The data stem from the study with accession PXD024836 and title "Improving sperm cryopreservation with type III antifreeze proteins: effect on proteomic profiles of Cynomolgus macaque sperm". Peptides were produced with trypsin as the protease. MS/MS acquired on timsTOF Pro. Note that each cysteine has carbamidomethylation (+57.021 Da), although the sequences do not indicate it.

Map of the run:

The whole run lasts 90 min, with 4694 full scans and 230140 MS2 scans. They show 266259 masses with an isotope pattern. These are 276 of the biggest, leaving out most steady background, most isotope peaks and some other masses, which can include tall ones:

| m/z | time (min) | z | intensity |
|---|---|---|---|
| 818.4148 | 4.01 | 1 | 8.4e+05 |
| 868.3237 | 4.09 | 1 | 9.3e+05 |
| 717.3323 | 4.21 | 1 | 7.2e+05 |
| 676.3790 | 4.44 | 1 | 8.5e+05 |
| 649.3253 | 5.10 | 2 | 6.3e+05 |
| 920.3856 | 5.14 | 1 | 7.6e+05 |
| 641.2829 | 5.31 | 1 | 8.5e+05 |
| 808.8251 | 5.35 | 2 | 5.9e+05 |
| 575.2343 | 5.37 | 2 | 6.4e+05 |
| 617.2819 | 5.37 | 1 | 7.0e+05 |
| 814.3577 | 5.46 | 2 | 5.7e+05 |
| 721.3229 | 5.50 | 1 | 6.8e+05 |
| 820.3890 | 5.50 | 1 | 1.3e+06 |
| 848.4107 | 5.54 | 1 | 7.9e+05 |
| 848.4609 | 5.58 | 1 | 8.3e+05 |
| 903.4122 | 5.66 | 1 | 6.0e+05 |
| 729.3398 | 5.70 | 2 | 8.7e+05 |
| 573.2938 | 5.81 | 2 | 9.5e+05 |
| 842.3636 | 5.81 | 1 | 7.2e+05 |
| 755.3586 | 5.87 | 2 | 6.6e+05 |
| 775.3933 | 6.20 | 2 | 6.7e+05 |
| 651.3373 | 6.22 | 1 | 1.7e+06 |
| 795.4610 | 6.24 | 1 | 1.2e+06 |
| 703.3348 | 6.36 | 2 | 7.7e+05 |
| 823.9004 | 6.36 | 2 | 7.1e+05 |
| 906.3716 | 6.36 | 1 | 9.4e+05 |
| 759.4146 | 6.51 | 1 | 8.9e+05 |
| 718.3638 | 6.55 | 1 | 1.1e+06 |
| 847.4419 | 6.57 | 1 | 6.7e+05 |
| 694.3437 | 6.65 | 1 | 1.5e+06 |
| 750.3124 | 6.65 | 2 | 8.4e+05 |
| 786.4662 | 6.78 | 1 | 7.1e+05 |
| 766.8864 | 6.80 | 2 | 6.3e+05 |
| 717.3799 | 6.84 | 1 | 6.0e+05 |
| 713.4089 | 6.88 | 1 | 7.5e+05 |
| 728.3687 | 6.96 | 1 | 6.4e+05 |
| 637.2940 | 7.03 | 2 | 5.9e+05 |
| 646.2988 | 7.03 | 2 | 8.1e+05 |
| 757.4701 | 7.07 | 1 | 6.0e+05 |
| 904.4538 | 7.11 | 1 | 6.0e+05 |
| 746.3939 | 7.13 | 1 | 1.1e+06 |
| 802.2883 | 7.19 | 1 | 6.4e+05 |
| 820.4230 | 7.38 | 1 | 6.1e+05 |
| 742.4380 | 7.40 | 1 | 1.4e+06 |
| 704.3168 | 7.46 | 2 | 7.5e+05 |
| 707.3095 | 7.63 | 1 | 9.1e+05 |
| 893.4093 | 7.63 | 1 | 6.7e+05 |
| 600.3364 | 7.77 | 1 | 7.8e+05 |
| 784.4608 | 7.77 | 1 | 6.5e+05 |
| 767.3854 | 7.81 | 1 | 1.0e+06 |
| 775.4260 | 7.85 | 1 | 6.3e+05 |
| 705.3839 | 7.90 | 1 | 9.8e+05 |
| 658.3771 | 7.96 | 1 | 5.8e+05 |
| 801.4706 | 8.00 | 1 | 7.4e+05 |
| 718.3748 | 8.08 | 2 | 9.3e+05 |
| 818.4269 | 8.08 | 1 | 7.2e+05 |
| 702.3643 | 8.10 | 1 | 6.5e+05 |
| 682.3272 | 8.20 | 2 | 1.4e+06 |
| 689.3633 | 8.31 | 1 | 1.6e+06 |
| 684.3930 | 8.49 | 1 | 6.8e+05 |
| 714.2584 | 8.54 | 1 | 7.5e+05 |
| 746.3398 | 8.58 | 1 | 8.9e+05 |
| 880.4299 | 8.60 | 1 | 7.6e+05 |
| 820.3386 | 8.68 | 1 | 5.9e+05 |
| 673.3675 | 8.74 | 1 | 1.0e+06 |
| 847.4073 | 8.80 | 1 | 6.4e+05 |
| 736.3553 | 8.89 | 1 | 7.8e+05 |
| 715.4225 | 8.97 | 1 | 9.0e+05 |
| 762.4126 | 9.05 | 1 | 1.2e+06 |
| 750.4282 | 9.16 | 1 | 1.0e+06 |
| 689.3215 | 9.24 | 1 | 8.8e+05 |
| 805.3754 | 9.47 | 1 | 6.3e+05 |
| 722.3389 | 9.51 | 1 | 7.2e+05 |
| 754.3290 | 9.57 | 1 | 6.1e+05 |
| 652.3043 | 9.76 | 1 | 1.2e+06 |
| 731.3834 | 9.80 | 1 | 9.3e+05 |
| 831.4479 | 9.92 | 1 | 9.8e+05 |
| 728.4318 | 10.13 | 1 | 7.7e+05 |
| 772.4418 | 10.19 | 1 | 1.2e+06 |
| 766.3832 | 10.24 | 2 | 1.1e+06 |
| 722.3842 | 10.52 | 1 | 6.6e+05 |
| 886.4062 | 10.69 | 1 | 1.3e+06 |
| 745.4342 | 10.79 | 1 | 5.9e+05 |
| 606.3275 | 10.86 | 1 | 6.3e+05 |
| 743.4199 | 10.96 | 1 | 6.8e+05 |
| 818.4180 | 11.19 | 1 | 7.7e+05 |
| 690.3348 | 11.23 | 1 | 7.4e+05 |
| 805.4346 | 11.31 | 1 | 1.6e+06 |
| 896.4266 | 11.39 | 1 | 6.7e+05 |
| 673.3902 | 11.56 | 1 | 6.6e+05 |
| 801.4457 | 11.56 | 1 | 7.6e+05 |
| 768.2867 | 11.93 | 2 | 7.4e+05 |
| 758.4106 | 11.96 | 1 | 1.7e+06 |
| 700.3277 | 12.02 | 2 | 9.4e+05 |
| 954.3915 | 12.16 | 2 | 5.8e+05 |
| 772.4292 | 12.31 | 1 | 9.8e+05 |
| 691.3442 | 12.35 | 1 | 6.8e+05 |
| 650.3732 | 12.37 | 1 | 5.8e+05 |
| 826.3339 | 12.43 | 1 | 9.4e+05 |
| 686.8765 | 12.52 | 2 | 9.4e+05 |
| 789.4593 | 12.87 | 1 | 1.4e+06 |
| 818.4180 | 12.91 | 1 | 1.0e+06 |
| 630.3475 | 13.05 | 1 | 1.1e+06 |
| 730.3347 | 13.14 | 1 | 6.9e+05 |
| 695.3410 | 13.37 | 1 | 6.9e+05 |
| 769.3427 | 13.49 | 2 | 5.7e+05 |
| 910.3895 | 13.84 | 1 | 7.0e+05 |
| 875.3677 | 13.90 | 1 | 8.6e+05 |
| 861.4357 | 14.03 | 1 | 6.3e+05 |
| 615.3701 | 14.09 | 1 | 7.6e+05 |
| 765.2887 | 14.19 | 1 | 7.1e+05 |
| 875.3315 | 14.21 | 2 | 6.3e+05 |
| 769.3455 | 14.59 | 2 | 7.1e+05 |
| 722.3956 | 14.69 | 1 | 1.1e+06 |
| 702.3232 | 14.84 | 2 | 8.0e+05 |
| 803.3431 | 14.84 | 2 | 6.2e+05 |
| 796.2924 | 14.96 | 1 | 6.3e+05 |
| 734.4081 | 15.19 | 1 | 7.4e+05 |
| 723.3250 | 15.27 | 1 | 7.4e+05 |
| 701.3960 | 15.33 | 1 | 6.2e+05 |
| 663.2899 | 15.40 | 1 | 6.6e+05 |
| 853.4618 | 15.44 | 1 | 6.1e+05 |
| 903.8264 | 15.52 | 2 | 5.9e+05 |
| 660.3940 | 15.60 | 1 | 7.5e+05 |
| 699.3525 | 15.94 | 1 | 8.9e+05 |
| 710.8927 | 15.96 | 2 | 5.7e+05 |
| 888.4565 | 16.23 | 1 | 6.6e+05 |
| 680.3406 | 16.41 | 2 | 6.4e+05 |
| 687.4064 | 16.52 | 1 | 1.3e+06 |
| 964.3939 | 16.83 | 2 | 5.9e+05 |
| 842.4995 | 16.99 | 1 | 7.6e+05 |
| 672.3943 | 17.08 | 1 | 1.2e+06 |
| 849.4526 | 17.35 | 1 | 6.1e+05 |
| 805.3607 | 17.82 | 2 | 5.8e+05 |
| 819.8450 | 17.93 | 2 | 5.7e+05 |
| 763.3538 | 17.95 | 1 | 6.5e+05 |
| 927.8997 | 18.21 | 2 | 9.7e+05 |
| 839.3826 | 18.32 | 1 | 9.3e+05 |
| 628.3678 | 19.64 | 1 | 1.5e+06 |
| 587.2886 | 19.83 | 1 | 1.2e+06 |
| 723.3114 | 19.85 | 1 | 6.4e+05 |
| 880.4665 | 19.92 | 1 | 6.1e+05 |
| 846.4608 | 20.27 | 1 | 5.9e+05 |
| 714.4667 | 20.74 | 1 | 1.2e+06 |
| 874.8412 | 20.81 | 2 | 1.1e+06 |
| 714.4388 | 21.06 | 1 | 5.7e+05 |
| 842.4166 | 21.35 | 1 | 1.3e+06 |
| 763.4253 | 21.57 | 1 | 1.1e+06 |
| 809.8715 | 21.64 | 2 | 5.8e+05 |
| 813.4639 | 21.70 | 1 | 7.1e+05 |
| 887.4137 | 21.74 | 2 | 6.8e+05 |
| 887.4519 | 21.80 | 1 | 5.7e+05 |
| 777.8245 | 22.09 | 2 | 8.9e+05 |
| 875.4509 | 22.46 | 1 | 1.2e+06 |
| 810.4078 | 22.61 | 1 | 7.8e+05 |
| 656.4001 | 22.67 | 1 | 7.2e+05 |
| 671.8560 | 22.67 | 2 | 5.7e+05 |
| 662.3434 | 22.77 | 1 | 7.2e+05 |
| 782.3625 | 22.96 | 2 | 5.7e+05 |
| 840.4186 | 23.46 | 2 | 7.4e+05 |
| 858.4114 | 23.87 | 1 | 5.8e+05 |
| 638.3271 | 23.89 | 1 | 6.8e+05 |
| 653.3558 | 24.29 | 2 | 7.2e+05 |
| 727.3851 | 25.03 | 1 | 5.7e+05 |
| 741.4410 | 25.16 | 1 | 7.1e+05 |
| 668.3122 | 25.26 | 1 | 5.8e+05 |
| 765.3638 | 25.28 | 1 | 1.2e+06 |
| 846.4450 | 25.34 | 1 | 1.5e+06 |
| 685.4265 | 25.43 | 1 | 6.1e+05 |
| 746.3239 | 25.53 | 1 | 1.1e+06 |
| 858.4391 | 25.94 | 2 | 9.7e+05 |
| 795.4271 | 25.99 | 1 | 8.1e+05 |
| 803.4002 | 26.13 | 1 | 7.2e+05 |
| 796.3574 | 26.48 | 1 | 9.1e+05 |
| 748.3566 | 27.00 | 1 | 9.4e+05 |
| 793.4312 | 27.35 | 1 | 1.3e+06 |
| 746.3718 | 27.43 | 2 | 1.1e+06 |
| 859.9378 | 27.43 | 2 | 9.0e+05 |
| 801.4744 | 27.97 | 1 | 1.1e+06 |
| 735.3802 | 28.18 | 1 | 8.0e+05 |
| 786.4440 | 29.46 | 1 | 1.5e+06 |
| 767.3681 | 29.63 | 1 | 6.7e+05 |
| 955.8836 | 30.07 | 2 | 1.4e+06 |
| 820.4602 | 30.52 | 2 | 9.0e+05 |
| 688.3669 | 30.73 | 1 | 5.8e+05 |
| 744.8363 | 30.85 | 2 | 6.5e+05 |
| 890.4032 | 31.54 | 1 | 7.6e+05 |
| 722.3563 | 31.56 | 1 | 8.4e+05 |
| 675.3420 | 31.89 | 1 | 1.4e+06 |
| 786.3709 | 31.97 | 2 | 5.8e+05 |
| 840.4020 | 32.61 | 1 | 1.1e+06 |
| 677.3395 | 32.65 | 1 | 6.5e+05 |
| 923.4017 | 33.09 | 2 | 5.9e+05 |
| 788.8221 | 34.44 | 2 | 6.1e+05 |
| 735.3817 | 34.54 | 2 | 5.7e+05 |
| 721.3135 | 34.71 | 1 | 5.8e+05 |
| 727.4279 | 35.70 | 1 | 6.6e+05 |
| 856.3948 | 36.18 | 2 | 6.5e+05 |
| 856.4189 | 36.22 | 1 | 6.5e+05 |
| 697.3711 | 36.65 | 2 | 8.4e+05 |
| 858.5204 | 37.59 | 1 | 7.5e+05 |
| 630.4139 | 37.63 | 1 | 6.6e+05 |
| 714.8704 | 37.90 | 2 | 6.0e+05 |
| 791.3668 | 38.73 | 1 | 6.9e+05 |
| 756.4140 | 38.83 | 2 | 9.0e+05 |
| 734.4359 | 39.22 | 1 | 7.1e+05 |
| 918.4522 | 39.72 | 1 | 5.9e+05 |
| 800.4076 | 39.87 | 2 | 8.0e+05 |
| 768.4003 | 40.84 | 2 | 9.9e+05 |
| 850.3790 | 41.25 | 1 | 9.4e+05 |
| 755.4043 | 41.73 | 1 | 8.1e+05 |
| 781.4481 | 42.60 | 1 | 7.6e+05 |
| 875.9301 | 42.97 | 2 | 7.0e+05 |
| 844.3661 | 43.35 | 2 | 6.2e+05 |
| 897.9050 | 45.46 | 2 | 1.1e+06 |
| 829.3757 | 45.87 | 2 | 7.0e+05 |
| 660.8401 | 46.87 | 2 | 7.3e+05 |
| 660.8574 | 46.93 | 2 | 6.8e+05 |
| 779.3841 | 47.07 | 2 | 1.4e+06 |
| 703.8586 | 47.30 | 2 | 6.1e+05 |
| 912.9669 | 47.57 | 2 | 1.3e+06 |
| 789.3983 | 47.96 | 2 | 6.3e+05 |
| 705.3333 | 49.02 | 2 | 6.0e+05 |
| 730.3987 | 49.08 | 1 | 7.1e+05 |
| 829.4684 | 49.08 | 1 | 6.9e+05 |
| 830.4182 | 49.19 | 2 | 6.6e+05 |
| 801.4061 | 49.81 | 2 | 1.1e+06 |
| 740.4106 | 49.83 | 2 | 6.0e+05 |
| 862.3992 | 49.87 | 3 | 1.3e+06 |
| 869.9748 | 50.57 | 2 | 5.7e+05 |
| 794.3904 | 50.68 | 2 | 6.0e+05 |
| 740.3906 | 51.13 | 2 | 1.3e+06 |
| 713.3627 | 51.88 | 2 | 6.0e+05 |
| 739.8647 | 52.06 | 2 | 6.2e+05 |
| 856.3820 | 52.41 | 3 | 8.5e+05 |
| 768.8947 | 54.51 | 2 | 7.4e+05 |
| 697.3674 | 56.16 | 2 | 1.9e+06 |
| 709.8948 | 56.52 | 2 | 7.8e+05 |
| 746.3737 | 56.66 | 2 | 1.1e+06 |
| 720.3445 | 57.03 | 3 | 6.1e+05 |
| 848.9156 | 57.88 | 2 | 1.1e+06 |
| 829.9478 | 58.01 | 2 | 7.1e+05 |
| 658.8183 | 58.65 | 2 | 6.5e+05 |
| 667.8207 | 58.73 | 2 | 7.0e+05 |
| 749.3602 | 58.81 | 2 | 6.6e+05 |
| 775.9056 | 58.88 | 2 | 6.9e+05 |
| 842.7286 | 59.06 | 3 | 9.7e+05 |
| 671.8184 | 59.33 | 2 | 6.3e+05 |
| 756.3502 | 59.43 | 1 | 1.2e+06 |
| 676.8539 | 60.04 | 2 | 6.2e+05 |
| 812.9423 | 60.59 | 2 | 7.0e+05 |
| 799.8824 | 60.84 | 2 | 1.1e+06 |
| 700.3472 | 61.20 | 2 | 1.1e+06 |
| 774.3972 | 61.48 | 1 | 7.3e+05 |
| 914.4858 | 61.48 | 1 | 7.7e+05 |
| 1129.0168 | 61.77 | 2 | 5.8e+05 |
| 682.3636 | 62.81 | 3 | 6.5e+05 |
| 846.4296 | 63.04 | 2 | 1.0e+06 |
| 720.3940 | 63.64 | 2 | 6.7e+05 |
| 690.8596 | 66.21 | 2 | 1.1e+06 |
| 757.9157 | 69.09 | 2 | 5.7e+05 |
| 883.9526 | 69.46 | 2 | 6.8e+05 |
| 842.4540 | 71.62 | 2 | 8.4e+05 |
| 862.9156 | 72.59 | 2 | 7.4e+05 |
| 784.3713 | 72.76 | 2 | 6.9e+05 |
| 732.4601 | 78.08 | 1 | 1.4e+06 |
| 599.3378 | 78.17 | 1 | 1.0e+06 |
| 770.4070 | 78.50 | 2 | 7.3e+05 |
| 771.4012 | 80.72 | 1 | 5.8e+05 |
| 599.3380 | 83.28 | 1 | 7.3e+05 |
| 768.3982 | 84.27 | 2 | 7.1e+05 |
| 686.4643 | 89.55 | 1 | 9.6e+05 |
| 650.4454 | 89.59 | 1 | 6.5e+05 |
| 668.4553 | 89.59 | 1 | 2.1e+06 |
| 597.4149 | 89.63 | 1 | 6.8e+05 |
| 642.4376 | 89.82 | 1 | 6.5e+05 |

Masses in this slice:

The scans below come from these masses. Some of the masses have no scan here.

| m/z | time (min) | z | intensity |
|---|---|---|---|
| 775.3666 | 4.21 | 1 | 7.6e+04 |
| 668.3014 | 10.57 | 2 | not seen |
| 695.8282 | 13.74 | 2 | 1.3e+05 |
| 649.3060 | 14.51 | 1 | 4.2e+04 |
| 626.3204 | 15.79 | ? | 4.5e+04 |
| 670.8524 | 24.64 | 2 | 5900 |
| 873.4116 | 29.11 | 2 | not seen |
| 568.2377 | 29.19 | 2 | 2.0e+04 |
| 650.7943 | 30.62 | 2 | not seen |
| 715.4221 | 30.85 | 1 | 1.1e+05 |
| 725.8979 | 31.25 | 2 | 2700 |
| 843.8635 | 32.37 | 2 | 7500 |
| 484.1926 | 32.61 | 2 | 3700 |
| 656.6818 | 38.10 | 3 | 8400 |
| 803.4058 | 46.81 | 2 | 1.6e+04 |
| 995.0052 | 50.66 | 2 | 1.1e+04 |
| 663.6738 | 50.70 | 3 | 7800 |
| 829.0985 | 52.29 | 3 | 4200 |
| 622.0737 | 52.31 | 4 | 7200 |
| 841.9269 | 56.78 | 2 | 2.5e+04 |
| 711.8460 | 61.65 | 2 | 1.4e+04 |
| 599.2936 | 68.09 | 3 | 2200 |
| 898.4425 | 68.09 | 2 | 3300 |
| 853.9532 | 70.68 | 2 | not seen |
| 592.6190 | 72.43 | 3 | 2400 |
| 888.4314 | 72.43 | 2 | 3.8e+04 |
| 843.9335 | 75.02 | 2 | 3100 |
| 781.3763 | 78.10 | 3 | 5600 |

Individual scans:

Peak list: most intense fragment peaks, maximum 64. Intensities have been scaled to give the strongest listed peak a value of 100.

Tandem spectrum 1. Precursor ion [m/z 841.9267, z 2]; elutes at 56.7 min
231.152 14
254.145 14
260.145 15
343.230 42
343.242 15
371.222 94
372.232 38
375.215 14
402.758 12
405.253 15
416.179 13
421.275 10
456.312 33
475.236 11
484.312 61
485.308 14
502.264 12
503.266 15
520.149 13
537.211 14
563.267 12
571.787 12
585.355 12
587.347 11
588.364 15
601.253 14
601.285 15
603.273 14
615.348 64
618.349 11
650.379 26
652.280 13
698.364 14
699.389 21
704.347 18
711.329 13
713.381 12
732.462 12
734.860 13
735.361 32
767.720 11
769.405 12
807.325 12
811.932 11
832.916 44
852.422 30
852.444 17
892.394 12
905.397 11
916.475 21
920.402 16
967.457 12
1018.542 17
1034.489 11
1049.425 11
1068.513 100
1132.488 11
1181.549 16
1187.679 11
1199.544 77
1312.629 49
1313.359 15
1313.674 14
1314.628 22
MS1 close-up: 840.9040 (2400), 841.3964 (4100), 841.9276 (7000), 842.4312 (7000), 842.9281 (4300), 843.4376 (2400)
Suggested sequence: ITGVLMTDSDFVSAVK
Match confidence: 0.90
Alternatives: none
Assigned peaks:
y6	650.379
y8	852.444
y9	967.457
y10	1068.513
y11	1199.544
y12	1312.629
y14 2+	734.860
b4	371.222
b5	484.312
b6	615.348
y5-H2O	485.308
y9-H2O 2+	475.236
y11-H2O	1181.549
b3-H2O	254.145
a4	343.230
a5	456.312
a6	587.347
prec-H2O 2+	832.916

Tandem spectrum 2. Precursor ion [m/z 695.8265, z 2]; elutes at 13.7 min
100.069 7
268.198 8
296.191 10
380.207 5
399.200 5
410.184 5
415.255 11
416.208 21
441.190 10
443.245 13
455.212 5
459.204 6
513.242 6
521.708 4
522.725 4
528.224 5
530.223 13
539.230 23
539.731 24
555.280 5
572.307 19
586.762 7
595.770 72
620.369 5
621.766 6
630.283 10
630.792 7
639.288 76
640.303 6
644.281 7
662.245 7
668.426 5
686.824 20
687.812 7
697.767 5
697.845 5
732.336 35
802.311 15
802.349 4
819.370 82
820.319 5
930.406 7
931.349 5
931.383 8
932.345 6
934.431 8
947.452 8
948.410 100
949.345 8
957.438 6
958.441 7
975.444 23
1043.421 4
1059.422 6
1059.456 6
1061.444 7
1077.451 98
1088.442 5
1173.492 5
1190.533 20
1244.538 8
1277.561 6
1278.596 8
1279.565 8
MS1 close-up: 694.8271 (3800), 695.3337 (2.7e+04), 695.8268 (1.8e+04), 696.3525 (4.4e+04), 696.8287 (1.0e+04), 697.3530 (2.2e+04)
Suggested sequence: LSIEESCRPGDK
Match confidence: 0.99
Alternatives: none
Assigned peaks:
y4	416.208
y5	572.307
y6	732.336
y7	819.370
y7 2+	410.184
y8	948.410
y9	1077.451
y9 2+	539.230
y10	1190.533
y10 2+	595.770
y11	1277.561
y11 2+	639.288
b4	443.245
b8	975.444
b11	1244.538
y5-NH3	555.280
y7-NH3	802.349
y8-H2O	930.406
y8-NH3	931.383
y9-H2O 2+	530.223
y10-H2O 2+	586.762
y11-H2O 2+	630.283
b3-H2O	296.191
b8-H2O	957.438
a8	947.452
prec-H2O 2+	686.824
int SIEE	459.204
y9 2+ isotope	539.731
b8-H2O isotope	958.441

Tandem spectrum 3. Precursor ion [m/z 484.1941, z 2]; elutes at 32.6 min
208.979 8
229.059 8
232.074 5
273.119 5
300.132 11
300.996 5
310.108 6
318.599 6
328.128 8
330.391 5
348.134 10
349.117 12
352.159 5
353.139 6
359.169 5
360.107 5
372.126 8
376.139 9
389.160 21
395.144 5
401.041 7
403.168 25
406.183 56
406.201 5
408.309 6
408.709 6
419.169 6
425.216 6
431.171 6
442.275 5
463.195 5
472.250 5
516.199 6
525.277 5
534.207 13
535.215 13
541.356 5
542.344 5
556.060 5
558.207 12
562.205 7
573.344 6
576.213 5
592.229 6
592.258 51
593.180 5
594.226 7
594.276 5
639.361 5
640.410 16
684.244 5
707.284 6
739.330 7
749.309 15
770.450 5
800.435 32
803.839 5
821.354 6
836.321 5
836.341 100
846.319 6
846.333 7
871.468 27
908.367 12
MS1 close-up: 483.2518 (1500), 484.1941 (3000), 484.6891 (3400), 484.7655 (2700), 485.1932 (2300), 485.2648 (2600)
Suggested sequence: MD(-18.01)FWCAR
Match confidence: 0.90
Alternatives: none
Assigned peaks:
y3	406.183
y4	592.258
y5	739.330
y6	836.341
b2	229.059
b4	562.205
y3-NH3	389.160
a3	348.134

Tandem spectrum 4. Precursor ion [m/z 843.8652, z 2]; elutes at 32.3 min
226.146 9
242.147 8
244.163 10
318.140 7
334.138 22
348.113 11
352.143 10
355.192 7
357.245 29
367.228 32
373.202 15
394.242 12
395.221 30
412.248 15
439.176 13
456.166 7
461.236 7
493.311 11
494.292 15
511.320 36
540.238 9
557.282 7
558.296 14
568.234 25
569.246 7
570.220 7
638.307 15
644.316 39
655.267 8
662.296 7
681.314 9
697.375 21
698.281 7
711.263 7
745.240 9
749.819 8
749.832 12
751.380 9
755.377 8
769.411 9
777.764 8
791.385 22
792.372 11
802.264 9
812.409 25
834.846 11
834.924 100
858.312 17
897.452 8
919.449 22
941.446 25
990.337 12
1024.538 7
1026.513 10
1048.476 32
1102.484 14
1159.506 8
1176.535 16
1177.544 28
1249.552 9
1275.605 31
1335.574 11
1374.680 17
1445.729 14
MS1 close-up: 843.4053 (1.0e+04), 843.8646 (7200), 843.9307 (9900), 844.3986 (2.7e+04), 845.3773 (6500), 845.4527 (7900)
Suggested sequence: TSYSFCEDPNEIPK
Match confidence: 0.99
Alternatives: none
Assigned peaks:
y2	244.163
y3	357.245
y6	697.375
y7	812.409
y8	941.446
y11	1335.574
y12 2+	749.819
b3	352.143
b4	439.176
b8	990.337
b3-H2O	334.138
b5-H2O	568.234
prec-H2O 2+	834.846
int EDPN	456.166

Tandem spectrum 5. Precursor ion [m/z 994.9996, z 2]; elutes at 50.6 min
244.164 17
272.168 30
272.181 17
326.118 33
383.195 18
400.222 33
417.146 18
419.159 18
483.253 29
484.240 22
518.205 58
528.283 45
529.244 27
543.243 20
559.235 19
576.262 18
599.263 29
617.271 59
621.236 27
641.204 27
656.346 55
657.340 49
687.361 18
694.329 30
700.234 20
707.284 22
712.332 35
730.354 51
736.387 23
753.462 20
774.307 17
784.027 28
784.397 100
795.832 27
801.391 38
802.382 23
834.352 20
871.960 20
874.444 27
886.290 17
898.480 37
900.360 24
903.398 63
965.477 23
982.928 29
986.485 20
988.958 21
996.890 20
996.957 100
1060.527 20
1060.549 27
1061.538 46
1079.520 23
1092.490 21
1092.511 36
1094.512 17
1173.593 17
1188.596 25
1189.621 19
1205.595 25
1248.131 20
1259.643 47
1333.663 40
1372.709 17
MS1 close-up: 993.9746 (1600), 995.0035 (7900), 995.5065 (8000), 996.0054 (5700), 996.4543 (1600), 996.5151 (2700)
Suggested sequence: TTGEEVLAQYLQQQQPR
Match confidence: 0.99
Alternatives: none
Assigned peaks:
y2	272.168
y3	400.222
y4	528.283
y5	656.346
y6	784.397
y8	1060.549
y9	1188.596
y10	1259.643
y11	1372.709
y12 2+	736.387
b5	518.205
b6	617.271
b7	730.354
b8	801.391
b10	1092.511
b11	1205.595
b12	1333.663
y3-NH3	383.195
b6-H2O	599.263
prec-NH3 2+	986.485

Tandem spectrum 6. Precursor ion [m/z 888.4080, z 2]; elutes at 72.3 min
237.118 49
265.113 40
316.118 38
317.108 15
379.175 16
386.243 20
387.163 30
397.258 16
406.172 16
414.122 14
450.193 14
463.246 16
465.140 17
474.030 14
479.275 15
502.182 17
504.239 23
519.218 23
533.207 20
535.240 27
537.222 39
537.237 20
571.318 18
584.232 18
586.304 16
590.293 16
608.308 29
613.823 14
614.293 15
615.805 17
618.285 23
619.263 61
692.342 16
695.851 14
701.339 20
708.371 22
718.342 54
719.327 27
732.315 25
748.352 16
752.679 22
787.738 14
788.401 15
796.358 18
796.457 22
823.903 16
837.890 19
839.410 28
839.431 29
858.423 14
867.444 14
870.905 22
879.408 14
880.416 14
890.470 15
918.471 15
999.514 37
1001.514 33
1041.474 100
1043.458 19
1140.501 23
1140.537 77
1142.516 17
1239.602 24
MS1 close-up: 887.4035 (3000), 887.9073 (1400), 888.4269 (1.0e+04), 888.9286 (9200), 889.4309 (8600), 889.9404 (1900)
Suggested sequence: TYANSVVSDMMVSIMK
Match confidence: 0.99
Alternatives: none
Assigned peaks:
y6	708.371
y7	839.410
y9	1041.474
y10	1140.537
y11	1239.602
y15 2+	837.890
b2	265.113
b4	450.193
b5	537.222
b5-H2O	519.218
b6-H2O	618.285
b6-NH3	619.263
a2	237.118
prec-H2O 2+	879.408
int SDMM	465.140

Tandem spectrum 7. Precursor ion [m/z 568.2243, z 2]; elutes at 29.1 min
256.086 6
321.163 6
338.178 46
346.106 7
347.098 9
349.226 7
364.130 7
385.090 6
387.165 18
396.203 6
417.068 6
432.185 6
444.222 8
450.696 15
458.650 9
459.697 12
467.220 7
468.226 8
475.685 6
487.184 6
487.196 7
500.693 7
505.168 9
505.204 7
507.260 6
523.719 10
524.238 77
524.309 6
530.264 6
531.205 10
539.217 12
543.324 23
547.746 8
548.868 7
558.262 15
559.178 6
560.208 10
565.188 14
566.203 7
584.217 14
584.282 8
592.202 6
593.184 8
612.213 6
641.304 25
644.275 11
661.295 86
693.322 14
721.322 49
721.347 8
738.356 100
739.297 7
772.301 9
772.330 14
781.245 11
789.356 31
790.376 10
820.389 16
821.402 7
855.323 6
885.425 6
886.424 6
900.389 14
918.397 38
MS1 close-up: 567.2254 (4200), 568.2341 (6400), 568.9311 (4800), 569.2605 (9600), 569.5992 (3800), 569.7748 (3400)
Suggested sequence: GCEQHGEYR
Match confidence: 0.99
Alternatives: none
Assigned peaks:
y2	338.178
y3	467.220
y4	524.238
y5	661.295
y6	789.356
y7	918.397
y7 2+	459.697
b3	347.098
b5	612.213
y5-NH3	644.275
y6-NH3	772.330
y7-H2O	900.389
y7-H2O 2+	450.696
y8-NH3 2+	531.205
b7-NH3	781.245
a5	584.217

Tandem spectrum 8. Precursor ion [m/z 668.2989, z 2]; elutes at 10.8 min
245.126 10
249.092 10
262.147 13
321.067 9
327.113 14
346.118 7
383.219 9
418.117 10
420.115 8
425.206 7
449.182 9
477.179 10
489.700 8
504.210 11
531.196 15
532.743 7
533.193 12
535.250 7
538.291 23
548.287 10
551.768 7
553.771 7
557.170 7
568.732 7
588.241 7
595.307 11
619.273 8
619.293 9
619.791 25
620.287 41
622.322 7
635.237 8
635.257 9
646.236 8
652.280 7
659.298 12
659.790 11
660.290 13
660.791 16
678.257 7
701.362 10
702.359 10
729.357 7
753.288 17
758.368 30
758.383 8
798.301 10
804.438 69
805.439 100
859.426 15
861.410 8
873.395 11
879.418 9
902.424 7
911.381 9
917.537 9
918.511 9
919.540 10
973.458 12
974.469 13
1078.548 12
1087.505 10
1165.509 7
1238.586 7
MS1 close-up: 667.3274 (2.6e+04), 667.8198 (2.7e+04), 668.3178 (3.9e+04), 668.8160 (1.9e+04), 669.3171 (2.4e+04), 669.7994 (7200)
Suggested sequence: (-17.03)-QHNNTGYIYSR
Match confidence: 0.99
Alternatives: none
Assigned peaks:
y2	262.147
y3	425.206
y4	538.291
y5	701.362
y6	758.383
y7	859.426
y8	973.458
y9	1087.505
b2	249.092
b4	477.179
b6	635.257
b7	798.301
b8	911.381
y2-NH3	245.126
y9-H2O 2+	535.250
b3-NH3	346.118
a4	449.182
prec-H2O 2+	659.298
prec-NH3 2+	659.790
prec-NH3 2+ isotope	660.290
prec-NH3 2+ 2nd isotope	660.791
y8 isotope	974.469

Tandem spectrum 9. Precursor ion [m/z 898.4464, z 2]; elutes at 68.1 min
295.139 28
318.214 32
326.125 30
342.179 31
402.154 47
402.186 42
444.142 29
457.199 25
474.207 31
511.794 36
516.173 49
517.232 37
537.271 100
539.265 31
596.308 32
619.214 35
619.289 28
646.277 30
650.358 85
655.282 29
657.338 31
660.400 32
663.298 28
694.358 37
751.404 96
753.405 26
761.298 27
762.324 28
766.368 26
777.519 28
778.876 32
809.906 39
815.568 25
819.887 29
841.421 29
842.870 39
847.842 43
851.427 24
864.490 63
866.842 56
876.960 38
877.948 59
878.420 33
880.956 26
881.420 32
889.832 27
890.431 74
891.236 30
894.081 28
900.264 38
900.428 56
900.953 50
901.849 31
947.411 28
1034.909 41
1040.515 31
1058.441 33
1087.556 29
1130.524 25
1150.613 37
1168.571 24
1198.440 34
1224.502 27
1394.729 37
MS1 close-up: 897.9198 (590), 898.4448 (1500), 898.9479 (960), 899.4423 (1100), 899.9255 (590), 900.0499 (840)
Suggested sequence: NASEMIDK(+43.01)LTLTFNR
Match confidence: 0.90
Alternatives: none
Assigned peaks:
y4	537.271
y5	650.358
y6	751.404
y7	864.490
y9	1150.613
y11	1394.729
y14 2+	841.421
b4	402.154
b6	646.277
b7	761.298
b5-NH3	516.173

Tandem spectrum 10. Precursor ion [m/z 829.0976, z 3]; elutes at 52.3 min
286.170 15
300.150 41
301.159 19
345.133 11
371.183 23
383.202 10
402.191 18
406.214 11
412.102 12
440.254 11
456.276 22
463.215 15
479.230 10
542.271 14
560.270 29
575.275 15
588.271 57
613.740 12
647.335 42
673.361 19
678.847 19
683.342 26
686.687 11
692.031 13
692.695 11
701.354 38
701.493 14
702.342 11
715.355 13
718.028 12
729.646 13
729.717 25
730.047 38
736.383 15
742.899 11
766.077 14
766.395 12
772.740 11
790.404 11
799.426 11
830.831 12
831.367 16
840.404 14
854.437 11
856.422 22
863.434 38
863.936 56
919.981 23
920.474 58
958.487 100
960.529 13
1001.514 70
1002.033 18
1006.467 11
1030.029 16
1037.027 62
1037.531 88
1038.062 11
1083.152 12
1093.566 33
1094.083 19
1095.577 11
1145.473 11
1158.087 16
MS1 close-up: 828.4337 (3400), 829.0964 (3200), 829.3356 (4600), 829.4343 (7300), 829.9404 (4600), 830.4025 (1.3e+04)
Suggested sequence: GIELAYLEQLHGQHEAWLLHK
Match confidence: 0.65
Alternatives: GIELAYLEQLHGQHEAWLIHK (prob. 0.25)
Assigned peaks for the first candidate:
y14 2+	863.434
y15 2+	919.981
y16 2+	1001.514
y17 2+	1037.027
y18 2+	1093.566
y19 2+	1158.087
b3	300.150
b6	647.335
y13-NH3 2+	790.404
y14-H2O 2+	854.437
y14 2+ isotope	863.936
y17 2+ isotope	1037.531

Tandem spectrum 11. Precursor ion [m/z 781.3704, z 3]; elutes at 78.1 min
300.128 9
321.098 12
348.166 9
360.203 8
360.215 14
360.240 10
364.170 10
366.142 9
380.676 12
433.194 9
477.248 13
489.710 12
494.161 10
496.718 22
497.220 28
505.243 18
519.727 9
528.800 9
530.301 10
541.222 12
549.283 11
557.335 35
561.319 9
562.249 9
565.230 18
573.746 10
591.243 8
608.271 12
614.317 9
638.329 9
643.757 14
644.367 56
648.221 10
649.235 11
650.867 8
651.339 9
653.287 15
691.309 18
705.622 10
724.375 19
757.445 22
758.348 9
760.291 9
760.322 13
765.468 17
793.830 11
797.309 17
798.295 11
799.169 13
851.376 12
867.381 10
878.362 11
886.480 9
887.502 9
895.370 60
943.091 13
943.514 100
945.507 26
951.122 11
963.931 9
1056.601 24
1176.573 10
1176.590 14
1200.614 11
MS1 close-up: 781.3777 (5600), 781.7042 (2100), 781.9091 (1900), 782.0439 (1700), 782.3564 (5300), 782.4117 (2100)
Suggested sequence: CGLCTGFVPMYIGEISPTALR
Match confidence: 0.90
Alternatives: none
Assigned peaks:
y5	557.335
y6	644.367
y7	757.445
y8	886.480
y9	943.514
y10	1056.601
y10 2+	528.800
y13 2+	724.375
b6	649.235
b8	895.370
a8	867.381
int PMYI	505.243
int PMYIGE	691.309

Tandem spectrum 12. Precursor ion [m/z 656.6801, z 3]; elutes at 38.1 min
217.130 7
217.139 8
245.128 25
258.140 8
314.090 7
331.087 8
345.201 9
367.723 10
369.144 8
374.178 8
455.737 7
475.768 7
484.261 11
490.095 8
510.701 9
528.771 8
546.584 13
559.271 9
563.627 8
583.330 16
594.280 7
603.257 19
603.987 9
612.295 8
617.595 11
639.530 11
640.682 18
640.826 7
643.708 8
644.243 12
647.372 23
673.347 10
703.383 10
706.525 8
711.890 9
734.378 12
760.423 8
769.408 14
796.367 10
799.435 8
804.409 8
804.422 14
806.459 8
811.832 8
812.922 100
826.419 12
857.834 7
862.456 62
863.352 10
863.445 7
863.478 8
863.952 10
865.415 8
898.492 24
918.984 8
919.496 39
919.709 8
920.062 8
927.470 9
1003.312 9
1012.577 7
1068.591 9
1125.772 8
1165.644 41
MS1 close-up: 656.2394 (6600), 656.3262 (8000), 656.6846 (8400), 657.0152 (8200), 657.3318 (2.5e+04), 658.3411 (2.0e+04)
Suggested sequence: MLVSDEKPGIGGEPLLGQK
Match confidence: 0.90
Alternatives: none
Assigned peaks:
y9	898.492
y11	1068.591
y12	1165.644
y12 2+	583.330
y13 2+	647.372
y14 2+	711.890
y15 2+	769.408
y16 2+	812.922
y17 2+	862.456
b2	245.128
y2-NH3	258.140
y14-NH3 2+	703.383
y16-NH3 2+	804.409

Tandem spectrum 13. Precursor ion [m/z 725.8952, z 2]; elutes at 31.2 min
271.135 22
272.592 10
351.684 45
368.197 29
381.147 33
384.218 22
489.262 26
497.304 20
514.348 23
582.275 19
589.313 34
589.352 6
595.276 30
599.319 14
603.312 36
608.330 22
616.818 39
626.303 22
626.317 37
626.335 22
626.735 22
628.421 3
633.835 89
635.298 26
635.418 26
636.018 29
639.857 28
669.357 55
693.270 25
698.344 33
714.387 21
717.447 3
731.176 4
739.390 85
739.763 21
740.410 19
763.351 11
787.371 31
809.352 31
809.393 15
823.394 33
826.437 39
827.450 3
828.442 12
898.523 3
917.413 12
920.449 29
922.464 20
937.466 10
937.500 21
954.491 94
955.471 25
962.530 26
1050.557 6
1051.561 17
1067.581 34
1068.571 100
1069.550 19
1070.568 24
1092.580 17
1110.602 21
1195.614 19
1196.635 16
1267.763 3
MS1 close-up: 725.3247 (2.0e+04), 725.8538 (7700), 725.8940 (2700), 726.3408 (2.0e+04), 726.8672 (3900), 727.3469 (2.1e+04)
Suggested sequence: LAAQLQSIHENVK
Match confidence: 0.99
Alternatives: none
Assigned peaks:
y4	489.262
y5	626.317
y7	826.437
y8	954.491
y9	1067.581
y10	1195.614
y11 2+	633.835
y12 2+	669.357
b4	384.218
b5	497.304
b9	962.530
b11 2+	603.312
y8-NH3	937.466
y9-NH3	1050.557
y10-H2O 2+	589.313
b6-NH3	608.330
int HEN	381.147

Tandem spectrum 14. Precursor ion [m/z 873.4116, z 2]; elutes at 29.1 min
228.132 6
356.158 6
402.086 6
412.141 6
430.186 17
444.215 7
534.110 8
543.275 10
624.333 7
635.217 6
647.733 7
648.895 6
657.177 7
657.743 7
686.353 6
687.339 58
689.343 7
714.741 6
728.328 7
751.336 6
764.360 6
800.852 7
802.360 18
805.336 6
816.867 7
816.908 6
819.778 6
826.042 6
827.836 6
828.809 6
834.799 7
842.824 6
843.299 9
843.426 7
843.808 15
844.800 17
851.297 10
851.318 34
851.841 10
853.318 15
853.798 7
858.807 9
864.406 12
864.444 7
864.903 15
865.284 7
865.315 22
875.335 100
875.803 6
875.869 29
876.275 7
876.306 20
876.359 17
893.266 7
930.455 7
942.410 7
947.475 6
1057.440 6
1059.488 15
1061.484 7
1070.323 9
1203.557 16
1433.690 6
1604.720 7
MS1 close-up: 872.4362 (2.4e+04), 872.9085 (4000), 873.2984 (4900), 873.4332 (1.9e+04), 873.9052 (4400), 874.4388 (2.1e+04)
Suggested sequence: LNSDIGTDKDPEQWK
Match confidence: 0.99
Alternatives: none
Assigned peaks:
y5	687.339
y6	802.360
y7	930.455
y10	1203.557
y14 2+	816.867
b2	228.132
b4	430.186
b5	543.275
b10	1059.488
y3-NH3	444.215
y13-NH3 2+	751.336
prec-H2O 2+	864.406
prec-NH3 2+	864.903

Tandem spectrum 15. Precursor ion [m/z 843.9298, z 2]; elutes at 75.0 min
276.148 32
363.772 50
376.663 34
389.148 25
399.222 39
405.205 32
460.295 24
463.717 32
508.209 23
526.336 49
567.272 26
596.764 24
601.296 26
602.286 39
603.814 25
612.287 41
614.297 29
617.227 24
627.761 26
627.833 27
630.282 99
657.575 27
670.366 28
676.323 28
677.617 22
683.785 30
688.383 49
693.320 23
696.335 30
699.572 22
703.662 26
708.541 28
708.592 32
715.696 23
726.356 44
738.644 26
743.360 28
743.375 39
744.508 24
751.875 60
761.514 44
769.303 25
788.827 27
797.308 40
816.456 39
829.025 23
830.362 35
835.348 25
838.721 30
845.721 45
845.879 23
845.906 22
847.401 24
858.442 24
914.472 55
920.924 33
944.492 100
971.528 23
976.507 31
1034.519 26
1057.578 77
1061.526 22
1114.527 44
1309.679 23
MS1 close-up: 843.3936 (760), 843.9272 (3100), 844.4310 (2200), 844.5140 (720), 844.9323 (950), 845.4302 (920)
Suggested sequence: ALCDGLIEELNQALK
Match confidence: 0.50
Alternatives: none
Assigned peaks:
y8	944.492
y9	1057.578
y13 2+	751.875
b6	630.282
b7	743.375
b10	1114.527
y7-H2O 2+	399.222
y13-NH3 2+	743.360
b6-H2O	612.287
a6	602.286

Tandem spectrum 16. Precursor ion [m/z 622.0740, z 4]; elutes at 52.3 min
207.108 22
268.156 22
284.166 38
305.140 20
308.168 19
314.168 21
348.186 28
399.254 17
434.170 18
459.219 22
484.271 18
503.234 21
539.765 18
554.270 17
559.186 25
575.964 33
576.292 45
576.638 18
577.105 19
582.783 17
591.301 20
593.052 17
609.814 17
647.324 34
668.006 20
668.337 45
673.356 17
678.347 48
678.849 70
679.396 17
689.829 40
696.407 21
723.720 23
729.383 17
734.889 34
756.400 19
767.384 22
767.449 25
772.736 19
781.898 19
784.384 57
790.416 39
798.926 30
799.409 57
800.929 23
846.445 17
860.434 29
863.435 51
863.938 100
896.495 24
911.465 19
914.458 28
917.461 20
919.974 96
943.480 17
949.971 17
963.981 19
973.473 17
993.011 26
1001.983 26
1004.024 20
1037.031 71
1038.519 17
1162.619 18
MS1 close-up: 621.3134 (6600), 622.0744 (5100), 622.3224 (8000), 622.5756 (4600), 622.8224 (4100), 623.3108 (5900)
Suggested sequence: GIELAYLEQLHGQHEAWLLHK
Match confidence: 0.75
Alternatives: GIELAYLEQLHGQHEAWLIHK (prob. 0.25)
Assigned peaks for the first candidate:
y2	284.166
y5	696.407
y6	767.449
y7	896.495
y10 2+	609.814
y11 2+	678.347
y12 2+	734.889
y13 2+	798.926
y14 2+	863.435
y14 3+	575.964
y15 2+	919.974
y16 3+	668.006
y17 2+	1037.031
y18 3+	729.383
b5	484.271
b6	647.324
y5-NH3	679.396
y13-NH3 2+	790.416
y15-NH3 2+	911.465
y16-NH3 2+	993.011
int LHG	308.168
int ELA	314.168
int LAY	348.186
y16 3+ isotope	668.337
y11 2+ isotope	678.849
y14 2+ isotope	863.938

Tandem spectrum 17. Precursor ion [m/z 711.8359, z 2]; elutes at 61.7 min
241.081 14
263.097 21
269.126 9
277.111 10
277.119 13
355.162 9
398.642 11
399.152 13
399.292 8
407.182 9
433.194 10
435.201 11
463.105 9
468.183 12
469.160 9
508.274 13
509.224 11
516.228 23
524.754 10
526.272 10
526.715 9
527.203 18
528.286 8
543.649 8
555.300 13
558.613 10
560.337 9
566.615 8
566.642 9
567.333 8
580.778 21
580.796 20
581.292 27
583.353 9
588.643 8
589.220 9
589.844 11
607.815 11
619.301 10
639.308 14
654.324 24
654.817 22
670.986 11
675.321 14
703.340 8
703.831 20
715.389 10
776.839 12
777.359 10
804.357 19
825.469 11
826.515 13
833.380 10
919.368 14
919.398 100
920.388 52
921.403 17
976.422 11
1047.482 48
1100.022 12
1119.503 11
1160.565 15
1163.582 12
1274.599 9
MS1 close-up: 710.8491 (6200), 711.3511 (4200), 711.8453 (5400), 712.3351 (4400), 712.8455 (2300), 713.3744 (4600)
Suggested sequence: DFLKDEIEEER
Match confidence: 0.99
Alternatives: none
Assigned peaks:
y3	433.194
y5	675.321
y6	804.357
y7	919.398
y8	1047.482
y9	1160.565
y9 2+	580.796
y10 2+	654.324
b2	263.097
b5	619.301
b9	1119.503

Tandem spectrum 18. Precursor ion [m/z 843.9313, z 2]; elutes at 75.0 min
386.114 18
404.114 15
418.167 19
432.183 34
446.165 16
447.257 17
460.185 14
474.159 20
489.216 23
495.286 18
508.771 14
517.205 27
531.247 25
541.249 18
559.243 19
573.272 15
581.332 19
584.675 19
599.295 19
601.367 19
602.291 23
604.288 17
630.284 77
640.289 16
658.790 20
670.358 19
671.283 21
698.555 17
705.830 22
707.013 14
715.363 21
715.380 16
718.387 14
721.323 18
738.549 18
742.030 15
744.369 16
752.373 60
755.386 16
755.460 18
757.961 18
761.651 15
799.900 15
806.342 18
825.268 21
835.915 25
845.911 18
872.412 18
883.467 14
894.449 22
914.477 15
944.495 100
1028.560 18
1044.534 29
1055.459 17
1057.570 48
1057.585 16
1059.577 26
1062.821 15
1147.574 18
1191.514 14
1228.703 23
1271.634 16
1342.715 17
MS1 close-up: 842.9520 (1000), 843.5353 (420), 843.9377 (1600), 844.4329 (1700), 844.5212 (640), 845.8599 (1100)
Suggested sequence: ALCDGLIEELNQALK
Match confidence: 0.80
Alternatives: none
Assigned peaks:
y8	944.495
y9	1057.585
y12	1342.715
b4	460.185
b5	517.205
b6	630.284
b8	872.412
y14-NH3 2+	799.900
a6	602.291
int LCDG	446.165

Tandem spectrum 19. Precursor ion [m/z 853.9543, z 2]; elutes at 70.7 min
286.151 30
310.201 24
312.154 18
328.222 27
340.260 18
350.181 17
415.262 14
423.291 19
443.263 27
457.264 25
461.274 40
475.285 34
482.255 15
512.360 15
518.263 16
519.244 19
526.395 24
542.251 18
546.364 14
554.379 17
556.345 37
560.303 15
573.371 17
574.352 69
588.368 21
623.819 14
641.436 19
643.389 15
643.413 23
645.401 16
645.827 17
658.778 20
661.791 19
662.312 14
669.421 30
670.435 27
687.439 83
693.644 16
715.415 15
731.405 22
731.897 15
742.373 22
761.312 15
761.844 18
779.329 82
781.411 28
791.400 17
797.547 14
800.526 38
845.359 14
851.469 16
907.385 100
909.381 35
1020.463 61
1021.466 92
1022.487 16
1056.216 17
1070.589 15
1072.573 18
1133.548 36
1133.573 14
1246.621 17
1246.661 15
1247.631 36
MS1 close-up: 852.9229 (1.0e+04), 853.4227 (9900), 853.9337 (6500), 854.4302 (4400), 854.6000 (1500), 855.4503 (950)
Suggested sequence: FVTLLLLQDTEMQR
Match confidence: 0.90
Alternatives: none
Assigned peaks:
y6	779.329
y7	907.385
y8	1020.463
y9	1133.573
y10	1246.661
y10 2+	623.819
b4	461.274
b5	574.352
b6	687.439
b7	800.526
y2-NH3	286.151
y6-H2O	761.312
b4-H2O	443.263
b5-H2O	556.345
b6-H2O	669.421
a5	546.364
int TLL	328.222
int LLL	340.260

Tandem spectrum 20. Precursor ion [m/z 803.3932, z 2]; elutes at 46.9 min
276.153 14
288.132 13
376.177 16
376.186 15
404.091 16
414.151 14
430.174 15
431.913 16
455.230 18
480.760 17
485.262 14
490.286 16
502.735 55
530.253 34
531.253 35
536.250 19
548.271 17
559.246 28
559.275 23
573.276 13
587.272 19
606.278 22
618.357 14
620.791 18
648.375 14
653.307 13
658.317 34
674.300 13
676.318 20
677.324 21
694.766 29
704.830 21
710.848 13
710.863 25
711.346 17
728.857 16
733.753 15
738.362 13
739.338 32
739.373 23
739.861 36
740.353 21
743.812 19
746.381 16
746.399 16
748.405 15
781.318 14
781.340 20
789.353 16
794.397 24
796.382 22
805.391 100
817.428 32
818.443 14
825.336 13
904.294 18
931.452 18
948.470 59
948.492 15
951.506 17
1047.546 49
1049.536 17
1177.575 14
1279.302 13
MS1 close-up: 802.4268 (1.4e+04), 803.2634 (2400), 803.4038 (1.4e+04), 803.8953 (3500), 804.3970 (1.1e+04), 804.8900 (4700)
Suggested sequence: AGGPFEVMAQQTLEK
Match confidence: 0.99
Alternatives: none
Assigned peaks:
y2	276.153
y4	490.286
y5	618.357
y6	746.399
y7	817.428
y8	948.492
y9	1047.546
y12 2+	710.863
y13 2+	739.373
b6	559.246
b7	658.317
b8	789.353
y8-NH3	931.452
a6	531.253
prec-H2O 2+	794.397
int FEV	376.186

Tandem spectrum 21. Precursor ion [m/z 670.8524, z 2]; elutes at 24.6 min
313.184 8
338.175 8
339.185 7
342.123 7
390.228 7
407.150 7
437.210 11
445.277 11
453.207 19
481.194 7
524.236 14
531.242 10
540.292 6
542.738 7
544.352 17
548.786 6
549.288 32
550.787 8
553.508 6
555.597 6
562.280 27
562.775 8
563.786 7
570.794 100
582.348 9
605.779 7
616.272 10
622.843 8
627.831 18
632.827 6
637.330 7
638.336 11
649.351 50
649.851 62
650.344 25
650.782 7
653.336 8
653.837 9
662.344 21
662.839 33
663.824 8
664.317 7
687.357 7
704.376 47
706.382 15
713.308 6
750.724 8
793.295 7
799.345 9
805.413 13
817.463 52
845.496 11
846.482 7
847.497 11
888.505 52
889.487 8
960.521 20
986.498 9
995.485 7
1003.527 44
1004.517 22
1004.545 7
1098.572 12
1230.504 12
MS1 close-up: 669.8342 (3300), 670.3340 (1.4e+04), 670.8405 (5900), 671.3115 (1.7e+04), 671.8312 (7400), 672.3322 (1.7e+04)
Suggested sequence: SLHDALCVVK(+43.01)R
Match confidence: 0.90
Alternatives: none
Assigned peaks:
y3	445.277
y4	544.352
y5	704.376
y6	817.463
y7	888.505
y8	1003.527
y9 2+	570.794
b3	338.175
b4	453.207
b5	524.236
b6	637.330
b9	995.485
y5-NH3	687.357
y8-NH3	986.498
y9-NH3 2+	562.280
prec-NH3 2+	662.344
int LHDA	437.210

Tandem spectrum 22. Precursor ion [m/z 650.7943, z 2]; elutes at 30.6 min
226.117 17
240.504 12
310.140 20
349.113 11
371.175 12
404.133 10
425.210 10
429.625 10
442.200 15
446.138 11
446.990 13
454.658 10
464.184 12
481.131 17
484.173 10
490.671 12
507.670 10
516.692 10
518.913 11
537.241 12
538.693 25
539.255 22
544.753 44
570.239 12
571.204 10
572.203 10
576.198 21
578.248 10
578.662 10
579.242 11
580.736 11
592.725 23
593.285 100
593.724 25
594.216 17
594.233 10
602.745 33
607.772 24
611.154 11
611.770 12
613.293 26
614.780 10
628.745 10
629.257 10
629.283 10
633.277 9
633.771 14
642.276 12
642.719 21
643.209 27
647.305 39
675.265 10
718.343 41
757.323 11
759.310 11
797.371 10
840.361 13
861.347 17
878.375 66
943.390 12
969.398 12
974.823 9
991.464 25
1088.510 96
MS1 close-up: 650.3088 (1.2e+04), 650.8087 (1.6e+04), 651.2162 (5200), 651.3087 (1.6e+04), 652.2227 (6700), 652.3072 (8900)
Suggested sequence: DPPLCAWEANK
Match confidence: 0.99
Alternatives: none
Assigned peaks:
y5	647.305
y6	718.343
y7	878.375
y8	991.464
y9	1088.510
y9 2+	544.753
y10 2+	593.285
b3	310.140
b7	840.361
b8	969.398
y7-NH3	861.347
prec-NH3 2+	642.276
int PLCAWE	757.323

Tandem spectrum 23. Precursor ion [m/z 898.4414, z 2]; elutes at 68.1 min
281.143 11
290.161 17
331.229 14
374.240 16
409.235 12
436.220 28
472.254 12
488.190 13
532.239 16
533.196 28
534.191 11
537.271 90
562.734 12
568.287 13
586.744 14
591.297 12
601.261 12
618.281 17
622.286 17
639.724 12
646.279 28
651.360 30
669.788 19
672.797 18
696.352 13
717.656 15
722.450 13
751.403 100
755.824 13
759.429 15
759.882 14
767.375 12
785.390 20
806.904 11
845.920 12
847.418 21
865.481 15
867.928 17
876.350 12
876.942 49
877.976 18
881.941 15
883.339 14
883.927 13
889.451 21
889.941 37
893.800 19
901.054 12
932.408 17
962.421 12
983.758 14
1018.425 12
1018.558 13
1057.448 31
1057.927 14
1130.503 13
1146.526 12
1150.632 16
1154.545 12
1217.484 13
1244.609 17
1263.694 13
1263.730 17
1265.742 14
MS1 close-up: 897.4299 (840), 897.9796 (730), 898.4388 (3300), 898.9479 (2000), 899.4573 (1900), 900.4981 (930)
Suggested sequence: NASEMIDK(+43.01)LTLTFNR
Match confidence: 0.40
Alternatives: none
Assigned peaks:
y3	436.220
y4	537.271
y6	751.403
y10	1263.694
b5	533.196
b6	646.279
b8	932.408
b10	1146.526
y8-NH3	1018.558
a6	618.281
prec-H2O 2+	889.451
prec-NH3 2+	889.941

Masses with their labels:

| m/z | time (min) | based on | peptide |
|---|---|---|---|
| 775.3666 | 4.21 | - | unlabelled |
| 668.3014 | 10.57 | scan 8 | (-17.03)-QHNNTGYIYSR |
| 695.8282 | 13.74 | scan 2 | LSIEESCRPGDK |
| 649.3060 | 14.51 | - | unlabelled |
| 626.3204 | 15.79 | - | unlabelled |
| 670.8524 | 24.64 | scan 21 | SLHDALCVVK(+43.01)R |
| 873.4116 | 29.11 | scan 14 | LNSDIGTDKDPEQWK |
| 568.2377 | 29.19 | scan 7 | GCEQHGEYR |
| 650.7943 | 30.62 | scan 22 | DPPLCAWEANK |
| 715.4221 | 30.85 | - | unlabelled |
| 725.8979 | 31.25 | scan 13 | LAAQLQSIHENVK |
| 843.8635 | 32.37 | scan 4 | TSYSFCEDPNEIPK |
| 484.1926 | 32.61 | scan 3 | MD(-18.01)FWCAR |
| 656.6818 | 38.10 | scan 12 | MLVSDEKPGIGGEPLLGQK |
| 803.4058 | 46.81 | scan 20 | AGGPFEVMAQQTLEK |
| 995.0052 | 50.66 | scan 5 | TTGEEVLAQYLQQQQPR |
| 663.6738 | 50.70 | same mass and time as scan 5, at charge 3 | TTGEEVLAQYLQQQQPR |
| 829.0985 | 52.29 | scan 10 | GIELAYLEQLHGQHEAWLLHK (I or L uncertain) |
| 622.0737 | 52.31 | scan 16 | GIELAYLEQLHGQHEAWLLHK (I or L uncertain) |
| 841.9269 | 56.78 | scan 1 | ITGVLMTDSDFVSAVK |
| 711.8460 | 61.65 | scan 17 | DFLKDEIEEER |
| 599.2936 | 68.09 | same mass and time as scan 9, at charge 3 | NASEMIDK(+43.01)LTLTFNR |
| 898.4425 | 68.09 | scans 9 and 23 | NASEMIDK(+43.01)LTLTFNR |
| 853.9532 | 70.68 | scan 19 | FVTLLLLQDTEMQR |
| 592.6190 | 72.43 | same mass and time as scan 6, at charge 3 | TYANSVVSDMMVSIMK |
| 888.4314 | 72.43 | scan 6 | TYANSVVSDMMVSIMK |
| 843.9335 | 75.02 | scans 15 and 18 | ALCDGLIEELNQALK (uncertain) |
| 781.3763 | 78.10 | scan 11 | CGLCTGFVPMYIGEISPTALR |